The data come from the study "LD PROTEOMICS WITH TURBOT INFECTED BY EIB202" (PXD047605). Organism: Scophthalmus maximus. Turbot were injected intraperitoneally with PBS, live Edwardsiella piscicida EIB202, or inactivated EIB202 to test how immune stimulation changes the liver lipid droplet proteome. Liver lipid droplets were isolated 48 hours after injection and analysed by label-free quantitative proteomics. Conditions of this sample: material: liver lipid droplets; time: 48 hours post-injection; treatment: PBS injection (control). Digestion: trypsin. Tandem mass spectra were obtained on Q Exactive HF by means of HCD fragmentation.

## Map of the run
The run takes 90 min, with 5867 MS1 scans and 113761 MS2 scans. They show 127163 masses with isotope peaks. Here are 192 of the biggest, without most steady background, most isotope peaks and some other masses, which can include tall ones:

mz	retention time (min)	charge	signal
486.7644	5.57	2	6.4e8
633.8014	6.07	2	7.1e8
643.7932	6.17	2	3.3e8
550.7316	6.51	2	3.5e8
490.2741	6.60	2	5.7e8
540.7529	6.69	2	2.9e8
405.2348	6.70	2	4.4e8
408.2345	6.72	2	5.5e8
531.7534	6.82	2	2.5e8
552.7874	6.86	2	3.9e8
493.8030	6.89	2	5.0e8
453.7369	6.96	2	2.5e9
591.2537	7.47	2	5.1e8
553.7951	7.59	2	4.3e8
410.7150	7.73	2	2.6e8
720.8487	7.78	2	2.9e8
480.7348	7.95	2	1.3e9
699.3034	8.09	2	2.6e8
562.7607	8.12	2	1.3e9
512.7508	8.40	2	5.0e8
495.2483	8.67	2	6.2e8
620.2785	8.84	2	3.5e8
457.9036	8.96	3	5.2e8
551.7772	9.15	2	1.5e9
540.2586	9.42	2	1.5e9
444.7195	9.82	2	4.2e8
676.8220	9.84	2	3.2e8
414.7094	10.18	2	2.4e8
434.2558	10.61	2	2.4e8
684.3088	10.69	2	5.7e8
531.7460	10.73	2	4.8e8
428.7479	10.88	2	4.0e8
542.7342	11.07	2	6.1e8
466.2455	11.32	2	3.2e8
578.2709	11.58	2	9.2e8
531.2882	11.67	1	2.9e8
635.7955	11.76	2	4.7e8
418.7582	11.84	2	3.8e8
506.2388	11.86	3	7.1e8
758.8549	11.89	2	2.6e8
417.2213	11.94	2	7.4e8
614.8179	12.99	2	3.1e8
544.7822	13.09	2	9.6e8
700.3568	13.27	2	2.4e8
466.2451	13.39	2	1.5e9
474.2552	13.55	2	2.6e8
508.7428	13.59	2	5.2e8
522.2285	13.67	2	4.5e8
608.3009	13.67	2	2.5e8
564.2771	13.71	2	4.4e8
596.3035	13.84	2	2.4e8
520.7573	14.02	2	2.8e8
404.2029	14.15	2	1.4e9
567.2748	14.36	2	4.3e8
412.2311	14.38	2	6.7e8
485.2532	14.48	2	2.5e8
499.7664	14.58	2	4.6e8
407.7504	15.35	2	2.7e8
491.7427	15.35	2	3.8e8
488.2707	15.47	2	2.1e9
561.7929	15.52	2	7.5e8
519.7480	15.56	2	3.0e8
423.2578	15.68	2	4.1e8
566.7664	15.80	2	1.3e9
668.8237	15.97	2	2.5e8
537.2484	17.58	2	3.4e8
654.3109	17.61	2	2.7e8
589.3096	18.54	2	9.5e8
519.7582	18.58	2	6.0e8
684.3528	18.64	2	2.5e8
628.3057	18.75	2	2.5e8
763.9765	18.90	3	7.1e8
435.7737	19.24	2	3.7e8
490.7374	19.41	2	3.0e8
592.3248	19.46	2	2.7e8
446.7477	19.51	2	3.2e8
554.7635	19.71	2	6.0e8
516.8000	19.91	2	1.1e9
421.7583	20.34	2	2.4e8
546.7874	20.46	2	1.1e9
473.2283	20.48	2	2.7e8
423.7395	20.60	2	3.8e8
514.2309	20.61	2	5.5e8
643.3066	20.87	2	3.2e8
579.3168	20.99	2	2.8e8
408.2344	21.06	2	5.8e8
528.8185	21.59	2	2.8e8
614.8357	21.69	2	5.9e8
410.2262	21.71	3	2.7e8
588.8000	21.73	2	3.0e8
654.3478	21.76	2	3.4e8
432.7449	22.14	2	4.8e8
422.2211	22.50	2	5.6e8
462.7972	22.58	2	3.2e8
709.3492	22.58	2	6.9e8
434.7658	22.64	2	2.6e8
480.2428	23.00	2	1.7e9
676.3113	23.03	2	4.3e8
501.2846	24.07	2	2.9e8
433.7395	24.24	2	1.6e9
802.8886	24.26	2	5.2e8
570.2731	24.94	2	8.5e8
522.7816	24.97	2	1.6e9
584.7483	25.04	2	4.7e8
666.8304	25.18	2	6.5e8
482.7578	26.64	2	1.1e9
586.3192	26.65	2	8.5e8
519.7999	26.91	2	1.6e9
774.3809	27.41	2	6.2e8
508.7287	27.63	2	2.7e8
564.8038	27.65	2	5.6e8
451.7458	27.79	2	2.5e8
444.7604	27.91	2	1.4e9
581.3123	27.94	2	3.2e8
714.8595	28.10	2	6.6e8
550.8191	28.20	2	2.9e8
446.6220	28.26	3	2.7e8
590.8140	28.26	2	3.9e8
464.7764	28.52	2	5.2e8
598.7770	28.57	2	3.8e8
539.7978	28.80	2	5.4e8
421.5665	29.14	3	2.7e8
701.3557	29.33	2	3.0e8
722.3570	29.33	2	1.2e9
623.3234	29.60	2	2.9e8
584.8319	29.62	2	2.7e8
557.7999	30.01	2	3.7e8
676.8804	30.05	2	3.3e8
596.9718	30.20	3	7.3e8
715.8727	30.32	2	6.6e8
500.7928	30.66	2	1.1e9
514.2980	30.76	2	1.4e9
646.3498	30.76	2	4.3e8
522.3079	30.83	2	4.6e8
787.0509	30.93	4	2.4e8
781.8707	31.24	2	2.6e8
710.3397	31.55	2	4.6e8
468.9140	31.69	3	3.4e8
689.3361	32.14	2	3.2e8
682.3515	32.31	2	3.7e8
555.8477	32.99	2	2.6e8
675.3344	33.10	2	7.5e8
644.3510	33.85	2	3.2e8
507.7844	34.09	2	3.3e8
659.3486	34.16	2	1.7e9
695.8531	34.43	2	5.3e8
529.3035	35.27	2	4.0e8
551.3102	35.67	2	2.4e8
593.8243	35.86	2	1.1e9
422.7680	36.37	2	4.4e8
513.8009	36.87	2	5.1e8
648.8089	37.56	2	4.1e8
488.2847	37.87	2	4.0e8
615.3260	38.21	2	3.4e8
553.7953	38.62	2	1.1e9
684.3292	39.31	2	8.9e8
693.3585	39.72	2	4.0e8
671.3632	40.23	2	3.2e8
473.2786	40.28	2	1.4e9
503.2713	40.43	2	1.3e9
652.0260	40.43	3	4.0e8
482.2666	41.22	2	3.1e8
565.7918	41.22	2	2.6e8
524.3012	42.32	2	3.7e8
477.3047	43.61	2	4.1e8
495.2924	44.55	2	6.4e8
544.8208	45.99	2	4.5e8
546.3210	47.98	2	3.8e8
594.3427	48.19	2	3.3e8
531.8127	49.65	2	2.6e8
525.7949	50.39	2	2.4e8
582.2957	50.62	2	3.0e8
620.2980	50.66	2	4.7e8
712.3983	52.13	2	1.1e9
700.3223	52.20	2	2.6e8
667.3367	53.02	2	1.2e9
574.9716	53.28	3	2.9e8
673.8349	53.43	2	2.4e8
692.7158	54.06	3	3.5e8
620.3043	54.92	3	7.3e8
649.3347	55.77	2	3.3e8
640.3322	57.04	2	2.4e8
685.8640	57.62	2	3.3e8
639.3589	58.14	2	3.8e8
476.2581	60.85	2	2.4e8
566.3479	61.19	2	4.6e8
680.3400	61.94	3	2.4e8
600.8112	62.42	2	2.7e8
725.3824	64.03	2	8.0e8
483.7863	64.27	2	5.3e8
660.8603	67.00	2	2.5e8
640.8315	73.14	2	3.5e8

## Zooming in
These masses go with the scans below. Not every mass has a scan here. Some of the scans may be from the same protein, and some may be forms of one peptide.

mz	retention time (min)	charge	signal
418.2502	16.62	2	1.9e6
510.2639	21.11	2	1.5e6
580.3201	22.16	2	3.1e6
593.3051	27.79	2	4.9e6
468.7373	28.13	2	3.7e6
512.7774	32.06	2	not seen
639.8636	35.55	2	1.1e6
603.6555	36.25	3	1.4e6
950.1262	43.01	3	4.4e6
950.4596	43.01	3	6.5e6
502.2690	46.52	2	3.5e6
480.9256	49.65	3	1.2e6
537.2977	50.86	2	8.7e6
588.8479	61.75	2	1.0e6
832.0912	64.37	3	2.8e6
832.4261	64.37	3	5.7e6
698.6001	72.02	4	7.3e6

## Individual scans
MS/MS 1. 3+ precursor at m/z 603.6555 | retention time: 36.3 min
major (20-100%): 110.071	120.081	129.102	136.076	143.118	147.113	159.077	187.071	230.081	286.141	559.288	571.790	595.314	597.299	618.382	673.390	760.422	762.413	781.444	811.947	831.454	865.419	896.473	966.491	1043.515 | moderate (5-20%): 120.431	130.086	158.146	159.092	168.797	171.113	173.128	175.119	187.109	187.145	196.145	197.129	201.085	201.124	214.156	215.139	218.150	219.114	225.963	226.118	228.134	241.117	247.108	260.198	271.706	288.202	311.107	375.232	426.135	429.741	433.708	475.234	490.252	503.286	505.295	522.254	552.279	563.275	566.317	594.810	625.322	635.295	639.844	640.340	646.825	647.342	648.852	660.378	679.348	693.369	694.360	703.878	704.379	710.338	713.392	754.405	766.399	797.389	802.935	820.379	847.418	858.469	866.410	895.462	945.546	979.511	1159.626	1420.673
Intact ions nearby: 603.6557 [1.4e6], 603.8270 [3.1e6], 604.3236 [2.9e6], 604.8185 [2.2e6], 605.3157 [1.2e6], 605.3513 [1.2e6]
Ranked matches:
1. DAVVQHSQLASAVENLK [confident]
Source protein: Exocyst complex component 3 (exoc3, A0A2U9BKT6)
Interpreted peaks: 147.113 [y1 +K]; 260.198 [y2 +L]; 503.286 [y4 +EN]; 673.390 [y6 +AV]; 760.422 [y7 +S]; 831.454 [y8 +A]; 1159.626 [y11 +SQL]; 648.852 [y12++ +H]; 762.413 [y14++ +VQ]; 811.947 [y15++ +V]; 187.071 [b2 +DA]; 286.141 [b3 +V]; 865.419 [b8]; 129.102 [y1-H2O]; 130.086 [y1-NH3]; 639.844 [y12-H2O++]; 640.340 [y12-NH3++]; 703.878 [y13-H2O++]; 802.935 [y15-H2O++]; 847.418 [b8-H2O]; 159.077 [a2]; 110.071 [imm H]; 704.379 [y13-H2O++ isotope]

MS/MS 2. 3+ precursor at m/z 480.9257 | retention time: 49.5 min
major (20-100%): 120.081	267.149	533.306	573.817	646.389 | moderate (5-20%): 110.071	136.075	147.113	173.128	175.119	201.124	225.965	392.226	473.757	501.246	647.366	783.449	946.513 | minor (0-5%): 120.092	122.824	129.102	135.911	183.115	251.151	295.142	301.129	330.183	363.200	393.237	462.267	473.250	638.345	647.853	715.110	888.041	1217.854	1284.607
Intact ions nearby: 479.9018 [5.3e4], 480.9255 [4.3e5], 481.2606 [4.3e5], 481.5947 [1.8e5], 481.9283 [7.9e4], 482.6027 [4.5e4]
Ranked matches:
1. FFSLYHIAVSTR [confident]
Source protein: Exocyst complex component 3 (exoc3, A0A2U9BKT6)
Interpreted peaks: 175.119 [y1 +R]; 363.200 [y3 +ST]; 462.267 [y4 +V]; 533.306 [y5 +A]; 646.389 [y6 +I]; 783.449 [y7 +H]; 392.226 [y7++]; 946.513 [y8 +Y]; 473.757 [y8++]; 573.817 [y10++ +SL]; 295.142 [b2 +FF]; 638.345 [y11-H2O++]; 267.149 [a2]; 173.128 [SL-CO internal]; 183.115 [SL-H2O internal]; 201.124 [SL internal]; 251.151 [HI internal]; 301.129 [YH internal]; 501.246 [SLYH internal]; 110.071 [imm H]; 120.081 [imm F]; 136.075 [imm Y]

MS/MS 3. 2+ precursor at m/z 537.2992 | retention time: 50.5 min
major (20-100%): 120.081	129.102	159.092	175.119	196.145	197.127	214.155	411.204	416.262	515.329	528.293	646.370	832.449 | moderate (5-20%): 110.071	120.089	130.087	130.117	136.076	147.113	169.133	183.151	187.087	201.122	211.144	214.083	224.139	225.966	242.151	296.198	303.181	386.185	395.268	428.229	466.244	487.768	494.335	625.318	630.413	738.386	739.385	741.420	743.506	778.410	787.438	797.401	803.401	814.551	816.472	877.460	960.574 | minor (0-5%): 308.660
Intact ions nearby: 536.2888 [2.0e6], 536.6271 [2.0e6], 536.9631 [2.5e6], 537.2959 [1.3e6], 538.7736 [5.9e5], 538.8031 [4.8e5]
Ranked matches:
1. QLWMVLQR [confident]
Source protein: Exocyst complex component 3 (exoc3, A0A2U9BKT6)
Interpreted peaks: 175.119 [y1 +R]; 303.181 [y2 +Q]; 416.262 [y3 +L]; 515.329 [y4 +V]; 646.370 [y5 +M]; 832.449 [y6 +W]; 242.151 [b2 +QL]; 428.229 [b3 +W]; 224.139 [b2-H2O]; 411.204 [b3-NH3]; 214.155 [a2]; 528.293 [prec-H2O++]; 159.092 [imm W]

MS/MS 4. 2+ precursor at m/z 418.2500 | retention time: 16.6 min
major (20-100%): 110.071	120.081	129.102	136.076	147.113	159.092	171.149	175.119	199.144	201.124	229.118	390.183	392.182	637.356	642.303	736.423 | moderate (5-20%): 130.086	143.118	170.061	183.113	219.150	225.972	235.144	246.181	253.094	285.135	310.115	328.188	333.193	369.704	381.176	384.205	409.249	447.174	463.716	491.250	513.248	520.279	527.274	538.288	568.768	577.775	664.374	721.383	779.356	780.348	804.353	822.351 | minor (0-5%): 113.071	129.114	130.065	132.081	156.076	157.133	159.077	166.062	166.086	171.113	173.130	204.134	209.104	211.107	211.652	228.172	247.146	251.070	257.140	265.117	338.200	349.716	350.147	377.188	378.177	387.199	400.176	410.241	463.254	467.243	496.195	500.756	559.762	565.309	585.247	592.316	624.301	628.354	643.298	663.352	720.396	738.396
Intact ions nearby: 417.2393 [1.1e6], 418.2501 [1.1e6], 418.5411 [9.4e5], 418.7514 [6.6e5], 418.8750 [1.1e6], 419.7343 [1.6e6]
Ranked matches:
1. VVVEYVK [fairly confident]
Source protein: Exocyst complex component 3 (exoc3, A0A2U9BKT6)
Interpreted peaks: 147.113 [y1 +K]; 246.181 [y2 +V]; 409.249 [y3 +Y]; 538.288 [y4 +E]; 637.356 [y5 +V]; 736.423 [y6 +V]; 199.144 [b2 +VV]; 129.102 [y1-H2O]; 130.086 [y1-NH3]; 228.172 [y2-H2O]; 520.279 [y4-H2O]; 171.149 [a2]; 392.182 [VEY internal]; 491.250 [VVEY internal]; 136.076 [imm Y]
Apparently also in the isolation window: VEVFHDGHWK, 3+, precursor 418.54. Ions: 229.118 [b2]; 328.188 [b3]; 333.193 [y2]; 527.274 [y4]; 642.303 [y5]; 779.356 [y6]

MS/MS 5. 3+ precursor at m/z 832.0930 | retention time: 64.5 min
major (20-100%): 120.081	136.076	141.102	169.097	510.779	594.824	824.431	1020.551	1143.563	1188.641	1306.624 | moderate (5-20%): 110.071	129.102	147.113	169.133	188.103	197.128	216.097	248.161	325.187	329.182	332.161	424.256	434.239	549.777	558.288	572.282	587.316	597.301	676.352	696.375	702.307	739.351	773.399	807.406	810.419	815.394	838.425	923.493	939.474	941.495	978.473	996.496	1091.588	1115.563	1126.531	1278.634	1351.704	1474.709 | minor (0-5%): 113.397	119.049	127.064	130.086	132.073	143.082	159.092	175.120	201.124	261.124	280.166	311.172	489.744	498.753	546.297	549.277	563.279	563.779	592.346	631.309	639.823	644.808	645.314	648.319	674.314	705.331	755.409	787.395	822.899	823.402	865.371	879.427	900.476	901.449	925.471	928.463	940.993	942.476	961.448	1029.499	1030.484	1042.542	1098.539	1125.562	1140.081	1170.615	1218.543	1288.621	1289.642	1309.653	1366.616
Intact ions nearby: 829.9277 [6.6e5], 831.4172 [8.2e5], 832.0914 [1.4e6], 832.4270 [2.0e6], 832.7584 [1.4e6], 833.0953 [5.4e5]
Ranked matches:
1. NTLIC[Carbamidomethyl]HVTGFYPAPVQVYWTK [confident]
Source protein: MHC class II alpha antigen (Q4FCM4)
Interpreted peaks: 147.113 [y1 +K]; 248.161 [y2 +T]; 434.239 [y3 +W]; 597.301 [y4 +Y]; 696.375 [y5 +V]; 824.431 [y6 +Q]; 923.493 [y7 +V]; 1020.551 [y8 +P]; 510.779 [y8++]; 1091.588 [y9 +A]; 546.297 [y9++]; 1188.641 [y10 +P]; 594.824 [y10++]; 1351.704 [y11 +Y]; 676.352 [y11++]; 1140.081 [y19++]; 216.097 [b2 +NT]; 329.182 [b3 +L]; 739.351 [b6 +IC[Carbamidomethyl]H]; 838.425 [b7 +V]; 939.474 [b8 +T]; 996.496 [b9 +G]; 498.753 [b9++]; 1143.563 [b10 +F]; 572.282 [b10++]; 1306.624 [b11 +Y]; 1474.709 [b13 +PA]; 129.102 [y1-H2O]; 130.086 [y1-NH3]; 807.406 [y6-NH3]; 311.172 [b3-H2O]; 424.256 [b4-H2O]; 978.473 [b9-H2O]; 489.744 [b9-H2O++]; 1125.562 [b10-H2O]; 1126.531 [b10-NH3]; 563.279 [b10-H2O++]; 1288.621 [b11-H2O]; 644.808 [b11-H2O++]; 188.103 [a2]; 1115.563 [a10]; 1278.634 [a11]; 141.102 [PA-CO internal]; 169.097 [PA internal]; 169.133 [PV-CO internal]; 197.128 [PV internal]; 201.124 [VT internal]; 261.124 [YP internal]; 325.187 [PVQ internal]; 332.161 [YPA internal]; 587.316 [PVQVY internal]; 592.346 [PAPVQV internal]; 773.399 [PVQVYW internal]; 110.071 [imm H]; 120.081 [imm F]; 136.076 [imm Y]; 159.092 [imm W]; 563.779 [b10-H2O++ isotope]; 645.314 [b11-H2O++ isotope]

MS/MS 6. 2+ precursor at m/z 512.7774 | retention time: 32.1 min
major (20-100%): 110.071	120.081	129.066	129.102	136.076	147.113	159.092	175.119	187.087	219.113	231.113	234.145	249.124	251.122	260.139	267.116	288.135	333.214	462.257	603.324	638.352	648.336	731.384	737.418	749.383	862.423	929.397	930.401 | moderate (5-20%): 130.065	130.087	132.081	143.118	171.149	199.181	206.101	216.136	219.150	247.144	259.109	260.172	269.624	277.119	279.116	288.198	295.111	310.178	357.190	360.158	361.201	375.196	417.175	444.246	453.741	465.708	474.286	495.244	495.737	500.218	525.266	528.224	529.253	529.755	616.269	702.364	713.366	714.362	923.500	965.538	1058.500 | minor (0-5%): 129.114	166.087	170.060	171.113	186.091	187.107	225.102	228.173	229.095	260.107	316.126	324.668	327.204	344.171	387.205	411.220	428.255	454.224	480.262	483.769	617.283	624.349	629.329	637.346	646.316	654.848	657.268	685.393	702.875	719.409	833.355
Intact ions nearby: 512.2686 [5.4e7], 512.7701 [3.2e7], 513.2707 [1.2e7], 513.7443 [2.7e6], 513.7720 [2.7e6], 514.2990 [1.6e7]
Ranked matches:
1. TWVLNTYK [confident]
Source protein: Exocyst complex component 3 (exoc3, A0A2U9BKT6)
Interpreted peaks: 147.113 [y1 +K]; 310.178 [y2 +Y]; 411.220 [y3 +T]; 525.266 [y4 +N]; 638.352 [y5 +L]; 737.418 [y6 +V]; 923.500 [y7 +W]; 462.257 [y7++]; 288.135 [b2 +TW]; 387.205 [b3 +V]; 129.102 [y1-H2O]; 130.087 [y1-NH3]; 719.409 [y6-H2O]; 453.741 [y7-NH3++]; 260.139 [a2]; 327.204 [VLN internal]; 136.076 [imm Y]; 159.092 [imm W]

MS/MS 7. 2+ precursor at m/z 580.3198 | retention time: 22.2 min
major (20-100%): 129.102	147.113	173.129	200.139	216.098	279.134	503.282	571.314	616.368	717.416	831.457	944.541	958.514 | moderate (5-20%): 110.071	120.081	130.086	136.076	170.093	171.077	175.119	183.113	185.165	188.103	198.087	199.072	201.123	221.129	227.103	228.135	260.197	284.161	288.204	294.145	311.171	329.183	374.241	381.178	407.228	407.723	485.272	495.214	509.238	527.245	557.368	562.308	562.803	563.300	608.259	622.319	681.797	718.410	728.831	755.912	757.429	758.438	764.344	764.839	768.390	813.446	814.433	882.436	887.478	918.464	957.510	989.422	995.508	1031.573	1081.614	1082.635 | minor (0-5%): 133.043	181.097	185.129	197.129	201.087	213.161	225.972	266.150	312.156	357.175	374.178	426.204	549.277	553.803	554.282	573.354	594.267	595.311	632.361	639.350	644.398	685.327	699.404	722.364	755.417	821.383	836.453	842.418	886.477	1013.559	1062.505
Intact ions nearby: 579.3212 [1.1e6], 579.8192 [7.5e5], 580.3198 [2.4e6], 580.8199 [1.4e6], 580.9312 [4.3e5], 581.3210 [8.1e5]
Ranked matches:
1. QSINTIENLK [confident]
Source protein: Exocyst complex component 3 (exoc3, A0A2U9BKT6)
Interpreted peaks: 147.113 [y1 +K]; 260.197 [y2 +L]; 374.241 [y3 +N]; 503.282 [y4 +E]; 616.368 [y5 +I]; 717.416 [y6 +T]; 831.457 [y7 +N]; 944.541 [y8 +I]; 1031.573 [y9 +S]; 216.098 [b2 +QS]; 329.183 [b3 +I]; 129.102 [y1-H2O]; 130.086 [y1-NH3]; 485.272 [y4-H2O]; 699.404 [y6-H2O]; 813.446 [y7-H2O]; 814.433 [y7-NH3]; 407.228 [y7-H2O++]; 407.723 [y7-NH3++]; 1013.559 [y9-H2O]; 198.087 [b2-H2O]; 199.072 [b2-NH3]; 311.171 [b3-H2O]; 312.156 [b3-NH3]; 527.245 [b5-NH3]; 639.350 [b6-H2O]; 768.390 [b7-H2O]; 882.436 [b8-H2O]; 995.508 [b9-H2O]; 188.103 [a2]; 571.314 [prec-H2O++]; 173.129 [SI-CO internal]; 183.113 [SI-H2O internal]; 200.139 [IN-CO internal]; 201.123 [SI internal]; 228.135 [IN internal]; 357.175 [IEN internal]

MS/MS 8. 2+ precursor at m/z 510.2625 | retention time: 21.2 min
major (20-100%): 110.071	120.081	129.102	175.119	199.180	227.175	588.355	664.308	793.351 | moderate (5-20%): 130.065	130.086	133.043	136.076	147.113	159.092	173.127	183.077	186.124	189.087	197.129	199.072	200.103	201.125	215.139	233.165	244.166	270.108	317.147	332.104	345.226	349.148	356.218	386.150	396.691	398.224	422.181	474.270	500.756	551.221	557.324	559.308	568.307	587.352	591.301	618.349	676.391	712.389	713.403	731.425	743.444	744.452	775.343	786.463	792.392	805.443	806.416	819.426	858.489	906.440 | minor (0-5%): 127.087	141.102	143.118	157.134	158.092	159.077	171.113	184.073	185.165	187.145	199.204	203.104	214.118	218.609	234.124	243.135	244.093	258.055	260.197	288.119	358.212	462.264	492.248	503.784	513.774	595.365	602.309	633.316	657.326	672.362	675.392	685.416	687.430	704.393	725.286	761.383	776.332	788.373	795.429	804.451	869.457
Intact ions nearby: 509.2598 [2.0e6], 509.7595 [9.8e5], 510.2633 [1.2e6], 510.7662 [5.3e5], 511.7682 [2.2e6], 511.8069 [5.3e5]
Ranked matches:
1. LIELEC[Carbamidomethyl]SR [fairly confident]
Source protein: Exocyst complex component 3 (exoc3, A0A2U9BKT6)
Interpreted peaks: 175.119 [y1 +R]; 422.181 [y3 +C[Carbamidomethyl]S]; 551.221 [y4 +E]; 664.308 [y5 +L]; 793.351 [y6 +E]; 906.440 [y7 +I]; 227.175 [b2 +LI]; 356.218 [b3 +E]; 158.092 [y1-NH3]; 775.343 [y6-H2O]; 199.180 [a2]; 133.043 [imm C(cam)]
Apparently also in the isolation window: C[Carbamidomethyl]NGVLEGIR, 2+, precursor 509.26. Ions: 332.104 [b3]; 345.226 [y3]; 474.270 [y4]; 587.352 [y5]; 743.444 [y7]

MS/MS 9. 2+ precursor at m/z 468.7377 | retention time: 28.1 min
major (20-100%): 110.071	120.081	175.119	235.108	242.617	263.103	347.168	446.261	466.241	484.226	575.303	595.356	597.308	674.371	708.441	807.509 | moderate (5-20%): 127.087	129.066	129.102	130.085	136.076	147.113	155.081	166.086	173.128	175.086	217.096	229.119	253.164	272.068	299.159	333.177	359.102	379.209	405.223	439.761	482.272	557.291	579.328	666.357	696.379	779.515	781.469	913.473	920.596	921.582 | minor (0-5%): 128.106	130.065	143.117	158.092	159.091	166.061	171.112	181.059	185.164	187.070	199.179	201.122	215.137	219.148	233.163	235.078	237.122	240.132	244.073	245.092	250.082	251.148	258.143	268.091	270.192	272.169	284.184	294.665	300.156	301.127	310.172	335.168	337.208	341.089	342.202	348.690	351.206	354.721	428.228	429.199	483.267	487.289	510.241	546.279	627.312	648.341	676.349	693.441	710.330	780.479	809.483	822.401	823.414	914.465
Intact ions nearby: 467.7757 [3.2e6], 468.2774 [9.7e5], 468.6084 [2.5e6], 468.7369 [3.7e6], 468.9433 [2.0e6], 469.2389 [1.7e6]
Ranked matches:
1. DFVELGEK [fairly confident]
Source protein: MHC class II alpha antigen (Q4FCM4)
Interpreted peaks: 147.113 [y1 +K]; 333.177 [y3 +GE]; 446.261 [y4 +L]; 575.303 [y5 +E]; 674.371 [y6 +V]; 263.103 [b2 +DF]; 129.102 [y1-H2O]; 130.085 [y1-NH3]; 258.143 [y2-H2O]; 557.291 [y5-H2O]; 245.092 [b2-H2O]; 235.108 [a2]; 300.156 [ELG internal]; 342.202 [VEL internal]; 429.199 [ELGE internal]; 120.081 [imm F]
Apparently also in the isolation window: LRPDILVIHGDR, 3+, precursor 468.61. Ions: 175.119 [y1]; 270.192 [b2]; 347.168 [y3]; 482.272 [b4]; 484.226 [y4]; 595.356 [b5]; 597.308 [y5]; 696.379 [y6]; 708.441 [b6]; 807.509 [b7]; 920.596 [b8]

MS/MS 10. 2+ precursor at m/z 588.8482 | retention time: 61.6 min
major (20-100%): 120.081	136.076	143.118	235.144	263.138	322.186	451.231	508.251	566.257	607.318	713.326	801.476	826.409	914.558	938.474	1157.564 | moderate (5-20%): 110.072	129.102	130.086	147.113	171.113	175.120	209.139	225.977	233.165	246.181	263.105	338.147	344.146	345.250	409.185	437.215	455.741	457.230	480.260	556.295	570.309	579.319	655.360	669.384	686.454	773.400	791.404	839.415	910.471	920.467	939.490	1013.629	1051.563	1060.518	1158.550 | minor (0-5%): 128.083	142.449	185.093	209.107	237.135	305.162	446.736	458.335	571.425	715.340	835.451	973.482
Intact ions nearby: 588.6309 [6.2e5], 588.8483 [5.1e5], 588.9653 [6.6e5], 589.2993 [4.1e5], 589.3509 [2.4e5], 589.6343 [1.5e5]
Ranked matches:
1. YVLDDLIVVK [confident]
Source protein: Exocyst complex component 3 (exoc3, A0A2U9BKT6)
Interpreted peaks: 147.113 [y1 +K]; 246.181 [y2 +V]; 345.250 [y3 +V]; 458.335 [y4 +I]; 571.425 [y5 +L]; 686.454 [y6 +D]; 801.476 [y7 +D]; 914.558 [y8 +L]; 1013.629 [y9 +V]; 263.138 [b2 +YV]; 129.102 [y1-H2O]; 130.086 [y1-NH3]; 235.144 [a2]; 344.146 [LDD internal]; 457.230 [LDDL internal]; 136.076 [imm Y]
Apparently also in the isolation window: VAEAHVPSFIFDEFR, 3+, precursor 588.63. Ions: 171.113 [b2]; 175.120 [y1]; 322.186 [y2]; 451.231 [y3]; 508.251 [b5]; 566.257 [y4]; 607.318 [b6]; 713.326 [y5]; 791.404 [b8]; 826.409 [y6]; 938.474 [b9]; 973.482 [y7]; 1051.563 [b10]; 1060.518 [y8]; 1157.564 [y9]

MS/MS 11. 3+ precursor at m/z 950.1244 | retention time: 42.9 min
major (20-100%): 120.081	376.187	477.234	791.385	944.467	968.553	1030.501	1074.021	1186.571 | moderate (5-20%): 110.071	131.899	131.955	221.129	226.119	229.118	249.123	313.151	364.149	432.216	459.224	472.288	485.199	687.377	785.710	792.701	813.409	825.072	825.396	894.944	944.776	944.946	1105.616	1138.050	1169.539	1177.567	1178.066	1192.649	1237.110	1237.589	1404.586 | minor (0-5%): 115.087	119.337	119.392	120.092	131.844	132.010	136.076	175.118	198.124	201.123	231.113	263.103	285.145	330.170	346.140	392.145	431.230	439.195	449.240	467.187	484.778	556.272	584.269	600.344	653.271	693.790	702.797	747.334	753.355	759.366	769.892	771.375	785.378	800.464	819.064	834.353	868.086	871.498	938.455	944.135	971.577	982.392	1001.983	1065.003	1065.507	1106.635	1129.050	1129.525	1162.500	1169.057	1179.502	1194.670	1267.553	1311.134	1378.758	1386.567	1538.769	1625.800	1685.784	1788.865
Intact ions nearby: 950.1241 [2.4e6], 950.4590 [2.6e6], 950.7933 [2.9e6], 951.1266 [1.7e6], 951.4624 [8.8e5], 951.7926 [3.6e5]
Ranked matches:
1. LDFTPQSGDVYSC[Carbamidomethyl]SVSHPALSQPVTR [confident]
Source protein: MHC class II alpha antigen (Q4FCM4)
Interpreted peaks: 175.118 [y1 +R]; 472.288 [y4 +PVT]; 600.344 [y5 +Q]; 687.377 [y6 +S]; 800.464 [y7 +L]; 871.498 [y8 +A]; 968.553 [y9 +P]; 484.778 [y9++]; 1105.616 [y10 +H]; 1192.649 [y11 +S]; 1378.758 [y13 +SV]; 1538.769 [y14 +C[Carbamidomethyl]]; 769.892 [y14++]; 1625.800 [y15 +S]; 813.409 [y15++]; 1788.865 [y16 +Y]; 894.944 [y16++]; 944.467 [y17++ +V]; 1001.983 [y18++ +D]; 1030.501 [y19++ +G]; 1074.021 [y20++ +S]; 1138.050 [y21++ +Q]; 1186.571 [y22++ +P]; 1237.110 [y23++ +T]; 229.118 [b2 +LD]; 376.187 [b3 +F]; 477.234 [b4 +T]; 1237.589 [b23++]; 1065.003 [y20-H2O++]; 1065.507 [y20-NH3++]; 1129.050 [y21-H2O++]; 1129.525 [y21-NH3++]; 1177.567 [y22-H2O++]; 1178.066 [y22-NH3++]; 459.224 [b4-H2O]; 556.272 [b5-H2O]; 771.375 [b7-H2O]; 201.123 [a2]; 449.240 [a4]; 944.135 [prec-H2O+++]; 198.124 [PQ-CO internal]; 221.129 [FT-CO internal]; 226.119 [PQ internal]; 231.113 [FT-H2O internal]; 249.123 [FT internal]; 263.103 [DF internal]; 313.151 [PQS internal]; 346.140 [DFT-H2O internal]; 364.149 [DFT internal]; 485.199 [PQSGD internal]; 584.269 [PQSGDV internal]; 110.071 [imm H]; 120.081 [imm F]; 136.076 [imm Y]

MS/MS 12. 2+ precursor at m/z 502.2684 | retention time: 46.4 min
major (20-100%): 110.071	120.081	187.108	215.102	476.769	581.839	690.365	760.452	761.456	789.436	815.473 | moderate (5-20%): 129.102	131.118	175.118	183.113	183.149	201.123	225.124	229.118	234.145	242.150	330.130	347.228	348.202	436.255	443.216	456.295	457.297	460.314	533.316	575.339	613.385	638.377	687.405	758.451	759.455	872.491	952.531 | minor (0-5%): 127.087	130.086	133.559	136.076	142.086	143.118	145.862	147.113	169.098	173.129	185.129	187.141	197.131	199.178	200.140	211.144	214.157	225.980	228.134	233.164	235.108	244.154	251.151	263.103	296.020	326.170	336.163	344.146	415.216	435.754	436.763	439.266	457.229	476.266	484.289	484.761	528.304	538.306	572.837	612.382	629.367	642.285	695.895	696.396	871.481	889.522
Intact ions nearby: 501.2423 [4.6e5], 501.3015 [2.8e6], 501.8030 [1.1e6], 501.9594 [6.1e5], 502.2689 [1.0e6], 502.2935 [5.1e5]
Ranked matches:
1. DVVDDLLSK [confident]
Source protein: Exocyst complex component 3 (exoc3, A0A2U9BKT6)
Interpreted peaks: 147.113 [y1 +K]; 234.145 [y2 +S]; 347.228 [y3 +L]; 460.314 [y4 +L]; 575.339 [y5 +D]; 690.365 [y6 +D]; 789.436 [y7 +V]; 215.102 [b2 +DV]; 129.102 [y1-H2O]; 130.086 [y1-NH3]; 871.481 [y8-NH3]; 435.754 [y8-H2O++]; 187.108 [a2]; 330.130 [VDD internal]; 344.146 [DDL internal]; 443.216 [VDDL internal]; 457.229 [DDLL internal]

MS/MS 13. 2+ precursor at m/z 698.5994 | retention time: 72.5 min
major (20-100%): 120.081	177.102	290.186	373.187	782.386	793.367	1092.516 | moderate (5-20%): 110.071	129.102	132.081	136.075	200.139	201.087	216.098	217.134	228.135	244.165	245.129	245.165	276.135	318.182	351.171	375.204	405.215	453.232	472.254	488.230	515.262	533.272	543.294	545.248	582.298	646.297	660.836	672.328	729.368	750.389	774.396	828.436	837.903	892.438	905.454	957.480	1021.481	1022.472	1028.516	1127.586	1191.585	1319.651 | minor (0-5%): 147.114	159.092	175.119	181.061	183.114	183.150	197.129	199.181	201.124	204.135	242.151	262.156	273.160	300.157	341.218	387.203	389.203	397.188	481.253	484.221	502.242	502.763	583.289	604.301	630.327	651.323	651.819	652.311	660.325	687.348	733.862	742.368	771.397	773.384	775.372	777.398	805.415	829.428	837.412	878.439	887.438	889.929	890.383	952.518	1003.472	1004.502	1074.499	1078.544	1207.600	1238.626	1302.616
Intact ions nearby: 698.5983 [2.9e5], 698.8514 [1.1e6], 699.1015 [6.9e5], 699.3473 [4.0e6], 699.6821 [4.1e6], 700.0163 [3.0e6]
Ranked matches: none found

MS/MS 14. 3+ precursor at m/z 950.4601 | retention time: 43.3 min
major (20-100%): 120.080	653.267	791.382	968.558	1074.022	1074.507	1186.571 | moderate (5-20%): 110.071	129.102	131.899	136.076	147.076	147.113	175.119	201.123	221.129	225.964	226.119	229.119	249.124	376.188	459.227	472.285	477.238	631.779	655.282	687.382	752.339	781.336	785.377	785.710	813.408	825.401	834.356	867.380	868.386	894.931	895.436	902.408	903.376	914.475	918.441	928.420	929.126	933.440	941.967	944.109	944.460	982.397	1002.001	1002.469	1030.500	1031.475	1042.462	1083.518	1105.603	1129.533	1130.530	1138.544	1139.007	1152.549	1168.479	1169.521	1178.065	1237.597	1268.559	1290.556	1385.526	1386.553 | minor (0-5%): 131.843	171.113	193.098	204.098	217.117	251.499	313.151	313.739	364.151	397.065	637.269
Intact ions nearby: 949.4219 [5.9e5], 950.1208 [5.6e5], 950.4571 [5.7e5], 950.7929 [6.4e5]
Ranked matches:
1. LDFTPQSGDVYSC[Carbamidomethyl]SVSHPALSQPVTR selected as M+1 [confident]
Source protein: MHC class II alpha antigen (Q4FCM4)
Interpreted peaks: 175.119 [y1 +R]; 472.285 [y4 +PVT]; 687.382 [y6 +SQ]; 968.558 [y9 +PAL]; 1105.603 [y10 +H]; 813.408 [y15++]; 894.931 [y16++ +Y]; 944.460 [y17++ +V]; 1002.001 [y18++ +D]; 1030.500 [y19++ +G]; 1074.022 [y20++ +S]; 1186.571 [y22++ +PQ]; 229.119 [b2 +LD]; 376.188 [b3 +F]; 477.238 [b4 +T]; 1129.533 [y21-NH3++]; 1178.065 [y22-NH3++]; 459.227 [b4-H2O]; 201.123 [a2]; 944.109 [prec-H2O+++]; 221.129 [FT-CO internal]; 226.119 [PQ internal]; 249.124 [FT internal]; 313.151 [PQS internal]; 364.151 [DFT internal]; 110.071 [imm H]; 120.080 [imm F]; 136.076 [imm Y]; 895.436 [y16++ isotope]

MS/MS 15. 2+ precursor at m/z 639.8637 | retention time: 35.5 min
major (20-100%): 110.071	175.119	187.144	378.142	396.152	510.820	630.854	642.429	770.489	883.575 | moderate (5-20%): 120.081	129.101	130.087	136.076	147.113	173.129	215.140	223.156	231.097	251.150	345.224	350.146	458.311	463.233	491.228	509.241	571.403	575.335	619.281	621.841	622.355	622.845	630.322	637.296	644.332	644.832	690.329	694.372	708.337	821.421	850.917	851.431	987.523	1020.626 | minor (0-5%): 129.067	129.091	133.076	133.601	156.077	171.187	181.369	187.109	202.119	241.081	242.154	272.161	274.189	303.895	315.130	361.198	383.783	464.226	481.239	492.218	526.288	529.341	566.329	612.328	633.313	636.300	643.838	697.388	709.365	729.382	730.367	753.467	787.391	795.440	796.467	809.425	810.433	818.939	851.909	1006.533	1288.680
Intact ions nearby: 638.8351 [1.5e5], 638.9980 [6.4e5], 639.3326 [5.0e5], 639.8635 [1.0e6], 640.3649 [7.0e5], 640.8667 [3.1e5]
Ranked matches:
1. EEHIQALLAVR [confident]
Source protein: Exocyst complex component 3 (exoc3, A0A2U9BKT6)
Interpreted peaks: 175.119 [y1 +R]; 274.189 [y2 +V]; 345.224 [y3 +A]; 458.311 [y4 +L]; 571.403 [y5 +L]; 642.429 [y6 +A]; 770.489 [y7 +Q]; 883.575 [y8 +I]; 1020.626 [y9 +H]; 510.820 [y9++]; 575.335 [y10++ +E]; 396.152 [b3 +EEH]; 509.241 [b4 +I]; 637.296 [b5 +Q]; 708.337 [b6 +A]; 821.421 [b7 +L]; 753.467 [y7-NH3]; 566.329 [y10-H2O++]; 241.081 [b2-H2O]; 378.142 [b3-H2O]; 491.228 [b4-H2O]; 619.281 [b5-H2O]; 690.329 [b6-H2O]; 987.523 [b9-H2O]; 231.097 [a2]; 481.239 [a4]; 630.854 [prec-H2O++]; 223.156 [HI-CO internal]; 251.150 [HI internal]; 110.071 [imm H]

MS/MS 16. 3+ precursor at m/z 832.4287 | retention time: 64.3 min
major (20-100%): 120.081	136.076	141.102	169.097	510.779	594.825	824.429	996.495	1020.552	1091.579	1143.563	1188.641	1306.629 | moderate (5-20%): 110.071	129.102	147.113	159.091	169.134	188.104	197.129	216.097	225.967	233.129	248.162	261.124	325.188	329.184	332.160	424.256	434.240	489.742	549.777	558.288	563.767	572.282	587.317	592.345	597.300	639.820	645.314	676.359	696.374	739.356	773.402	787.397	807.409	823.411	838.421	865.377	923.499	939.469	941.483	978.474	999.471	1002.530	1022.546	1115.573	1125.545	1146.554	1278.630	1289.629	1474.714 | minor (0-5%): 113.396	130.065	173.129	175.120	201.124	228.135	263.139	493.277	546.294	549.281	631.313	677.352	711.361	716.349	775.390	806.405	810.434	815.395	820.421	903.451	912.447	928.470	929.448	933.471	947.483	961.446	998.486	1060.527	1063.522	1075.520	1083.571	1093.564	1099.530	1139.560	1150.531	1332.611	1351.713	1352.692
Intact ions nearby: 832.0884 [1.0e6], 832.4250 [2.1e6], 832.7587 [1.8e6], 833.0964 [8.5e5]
Ranked matches:
1. NTLIC[Carbamidomethyl]HVTGFYPAPVQVYWTK selected as M+1 [confident]
Source protein: MHC class II alpha antigen (Q4FCM4)
Interpreted peaks: 147.113 [y1 +K]; 248.162 [y2 +T]; 434.240 [y3 +W]; 597.300 [y4 +Y]; 696.374 [y5 +V]; 824.429 [y6 +Q]; 923.499 [y7 +V]; 1020.552 [y8 +P]; 510.779 [y8++]; 1091.579 [y9 +A]; 546.294 [y9++]; 1188.641 [y10 +P]; 594.825 [y10++]; 1351.713 [y11 +Y]; 676.359 [y11++]; 216.097 [b2 +NT]; 329.184 [b3 +L]; 739.356 [b6 +IC[Carbamidomethyl]H]; 838.421 [b7 +V]; 939.469 [b8 +T]; 996.495 [b9 +G]; 1143.563 [b10 +F]; 572.282 [b10++]; 1306.629 [b11 +Y]; 1474.714 [b13 +PA]; 129.102 [y1-H2O]; 806.405 [y6-H2O]; 807.409 [y6-NH3]; 1002.530 [y8-H2O]; 424.256 [b4-H2O]; 820.421 [b7-H2O]; 978.474 [b9-H2O]; 489.742 [b9-H2O++]; 1125.545 [b10-H2O]; 563.767 [b10-NH3++]; 645.314 [b11-NH3++]; 188.104 [a2]; 711.361 [a6]; 810.434 [a7]; 1115.573 [a10]; 1278.630 [a11]; 141.102 [PA-CO internal]; 169.097 [PA internal]; 169.134 [PV-CO internal]; 173.129 [VT-CO internal]; 197.129 [PV internal]; 201.124 [VT internal]; 228.135 [VQ internal]; 233.129 [YP-CO internal]; 261.124 [YP internal]; 263.139 [VY internal]; 325.188 [PVQ internal]; 332.160 [YPA internal]; 493.277 [PAPVQ internal]; 587.317 [PVQVY internal]; 592.345 [PAPVQV internal]; 773.402 [PVQVYW internal]; 110.071 [imm H]; 120.081 [imm F]; 136.076 [imm Y]; 159.091 [imm W]

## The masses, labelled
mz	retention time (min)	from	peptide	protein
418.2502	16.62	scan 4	VVVEYVK	exoc3
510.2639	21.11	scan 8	LIELEC[Carbamidomethyl]SR	exoc3
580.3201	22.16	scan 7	QSINTIENLK	exoc3
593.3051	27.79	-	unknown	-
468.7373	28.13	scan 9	DFVELGEK	MHC class II alpha antigen (Q4FCM4)
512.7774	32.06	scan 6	TWVLNTYK	exoc3
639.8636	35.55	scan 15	EEHIQALLAVR	exoc3
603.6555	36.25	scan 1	DAVVQHSQLASAVENLK	exoc3
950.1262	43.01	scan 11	LDFTPQSGDVYSC[Carbamidomethyl]SVSHPALSQPVTR	MHC class II alpha antigen (Q4FCM4)
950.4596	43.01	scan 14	LDFTPQSGDVYSC[Carbamidomethyl]SVSHPALSQPVTR selected as M+1	MHC class II alpha antigen (Q4FCM4)
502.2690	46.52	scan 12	DVVDDLLSK	exoc3
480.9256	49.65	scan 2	FFSLYHIAVSTR	exoc3
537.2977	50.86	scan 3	QLWMVLQR	exoc3
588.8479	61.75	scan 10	YVLDDLIVVK	exoc3
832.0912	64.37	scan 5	NTLIC[Carbamidomethyl]HVTGFYPAPVQVYWTK	MHC class II alpha antigen (Q4FCM4)
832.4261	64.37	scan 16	NTLIC[Carbamidomethyl]HVTGFYPAPVQVYWTK selected as M+1	MHC class II alpha antigen (Q4FCM4)
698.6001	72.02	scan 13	unknown	-

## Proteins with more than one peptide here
- Scans 1, 2, 3, 4, 6, 7, 8, 10, 12 and 15: 10 peptides of Exocyst complex component 3 (exoc3, A0A2U9BKT6). These scans cover residues 88-97, 101-117, 145-152, 190-197, 285-294, 311-322, 341-348, 374-382, 599-605 and 685-695 of its 748 residues.
- Scans 5, 9, 11, 14 and 16: 3 peptides of MHC class II alpha antigen (Q4FCM4). These scans cover residues 112-140 and 168-193 of its 235 residues.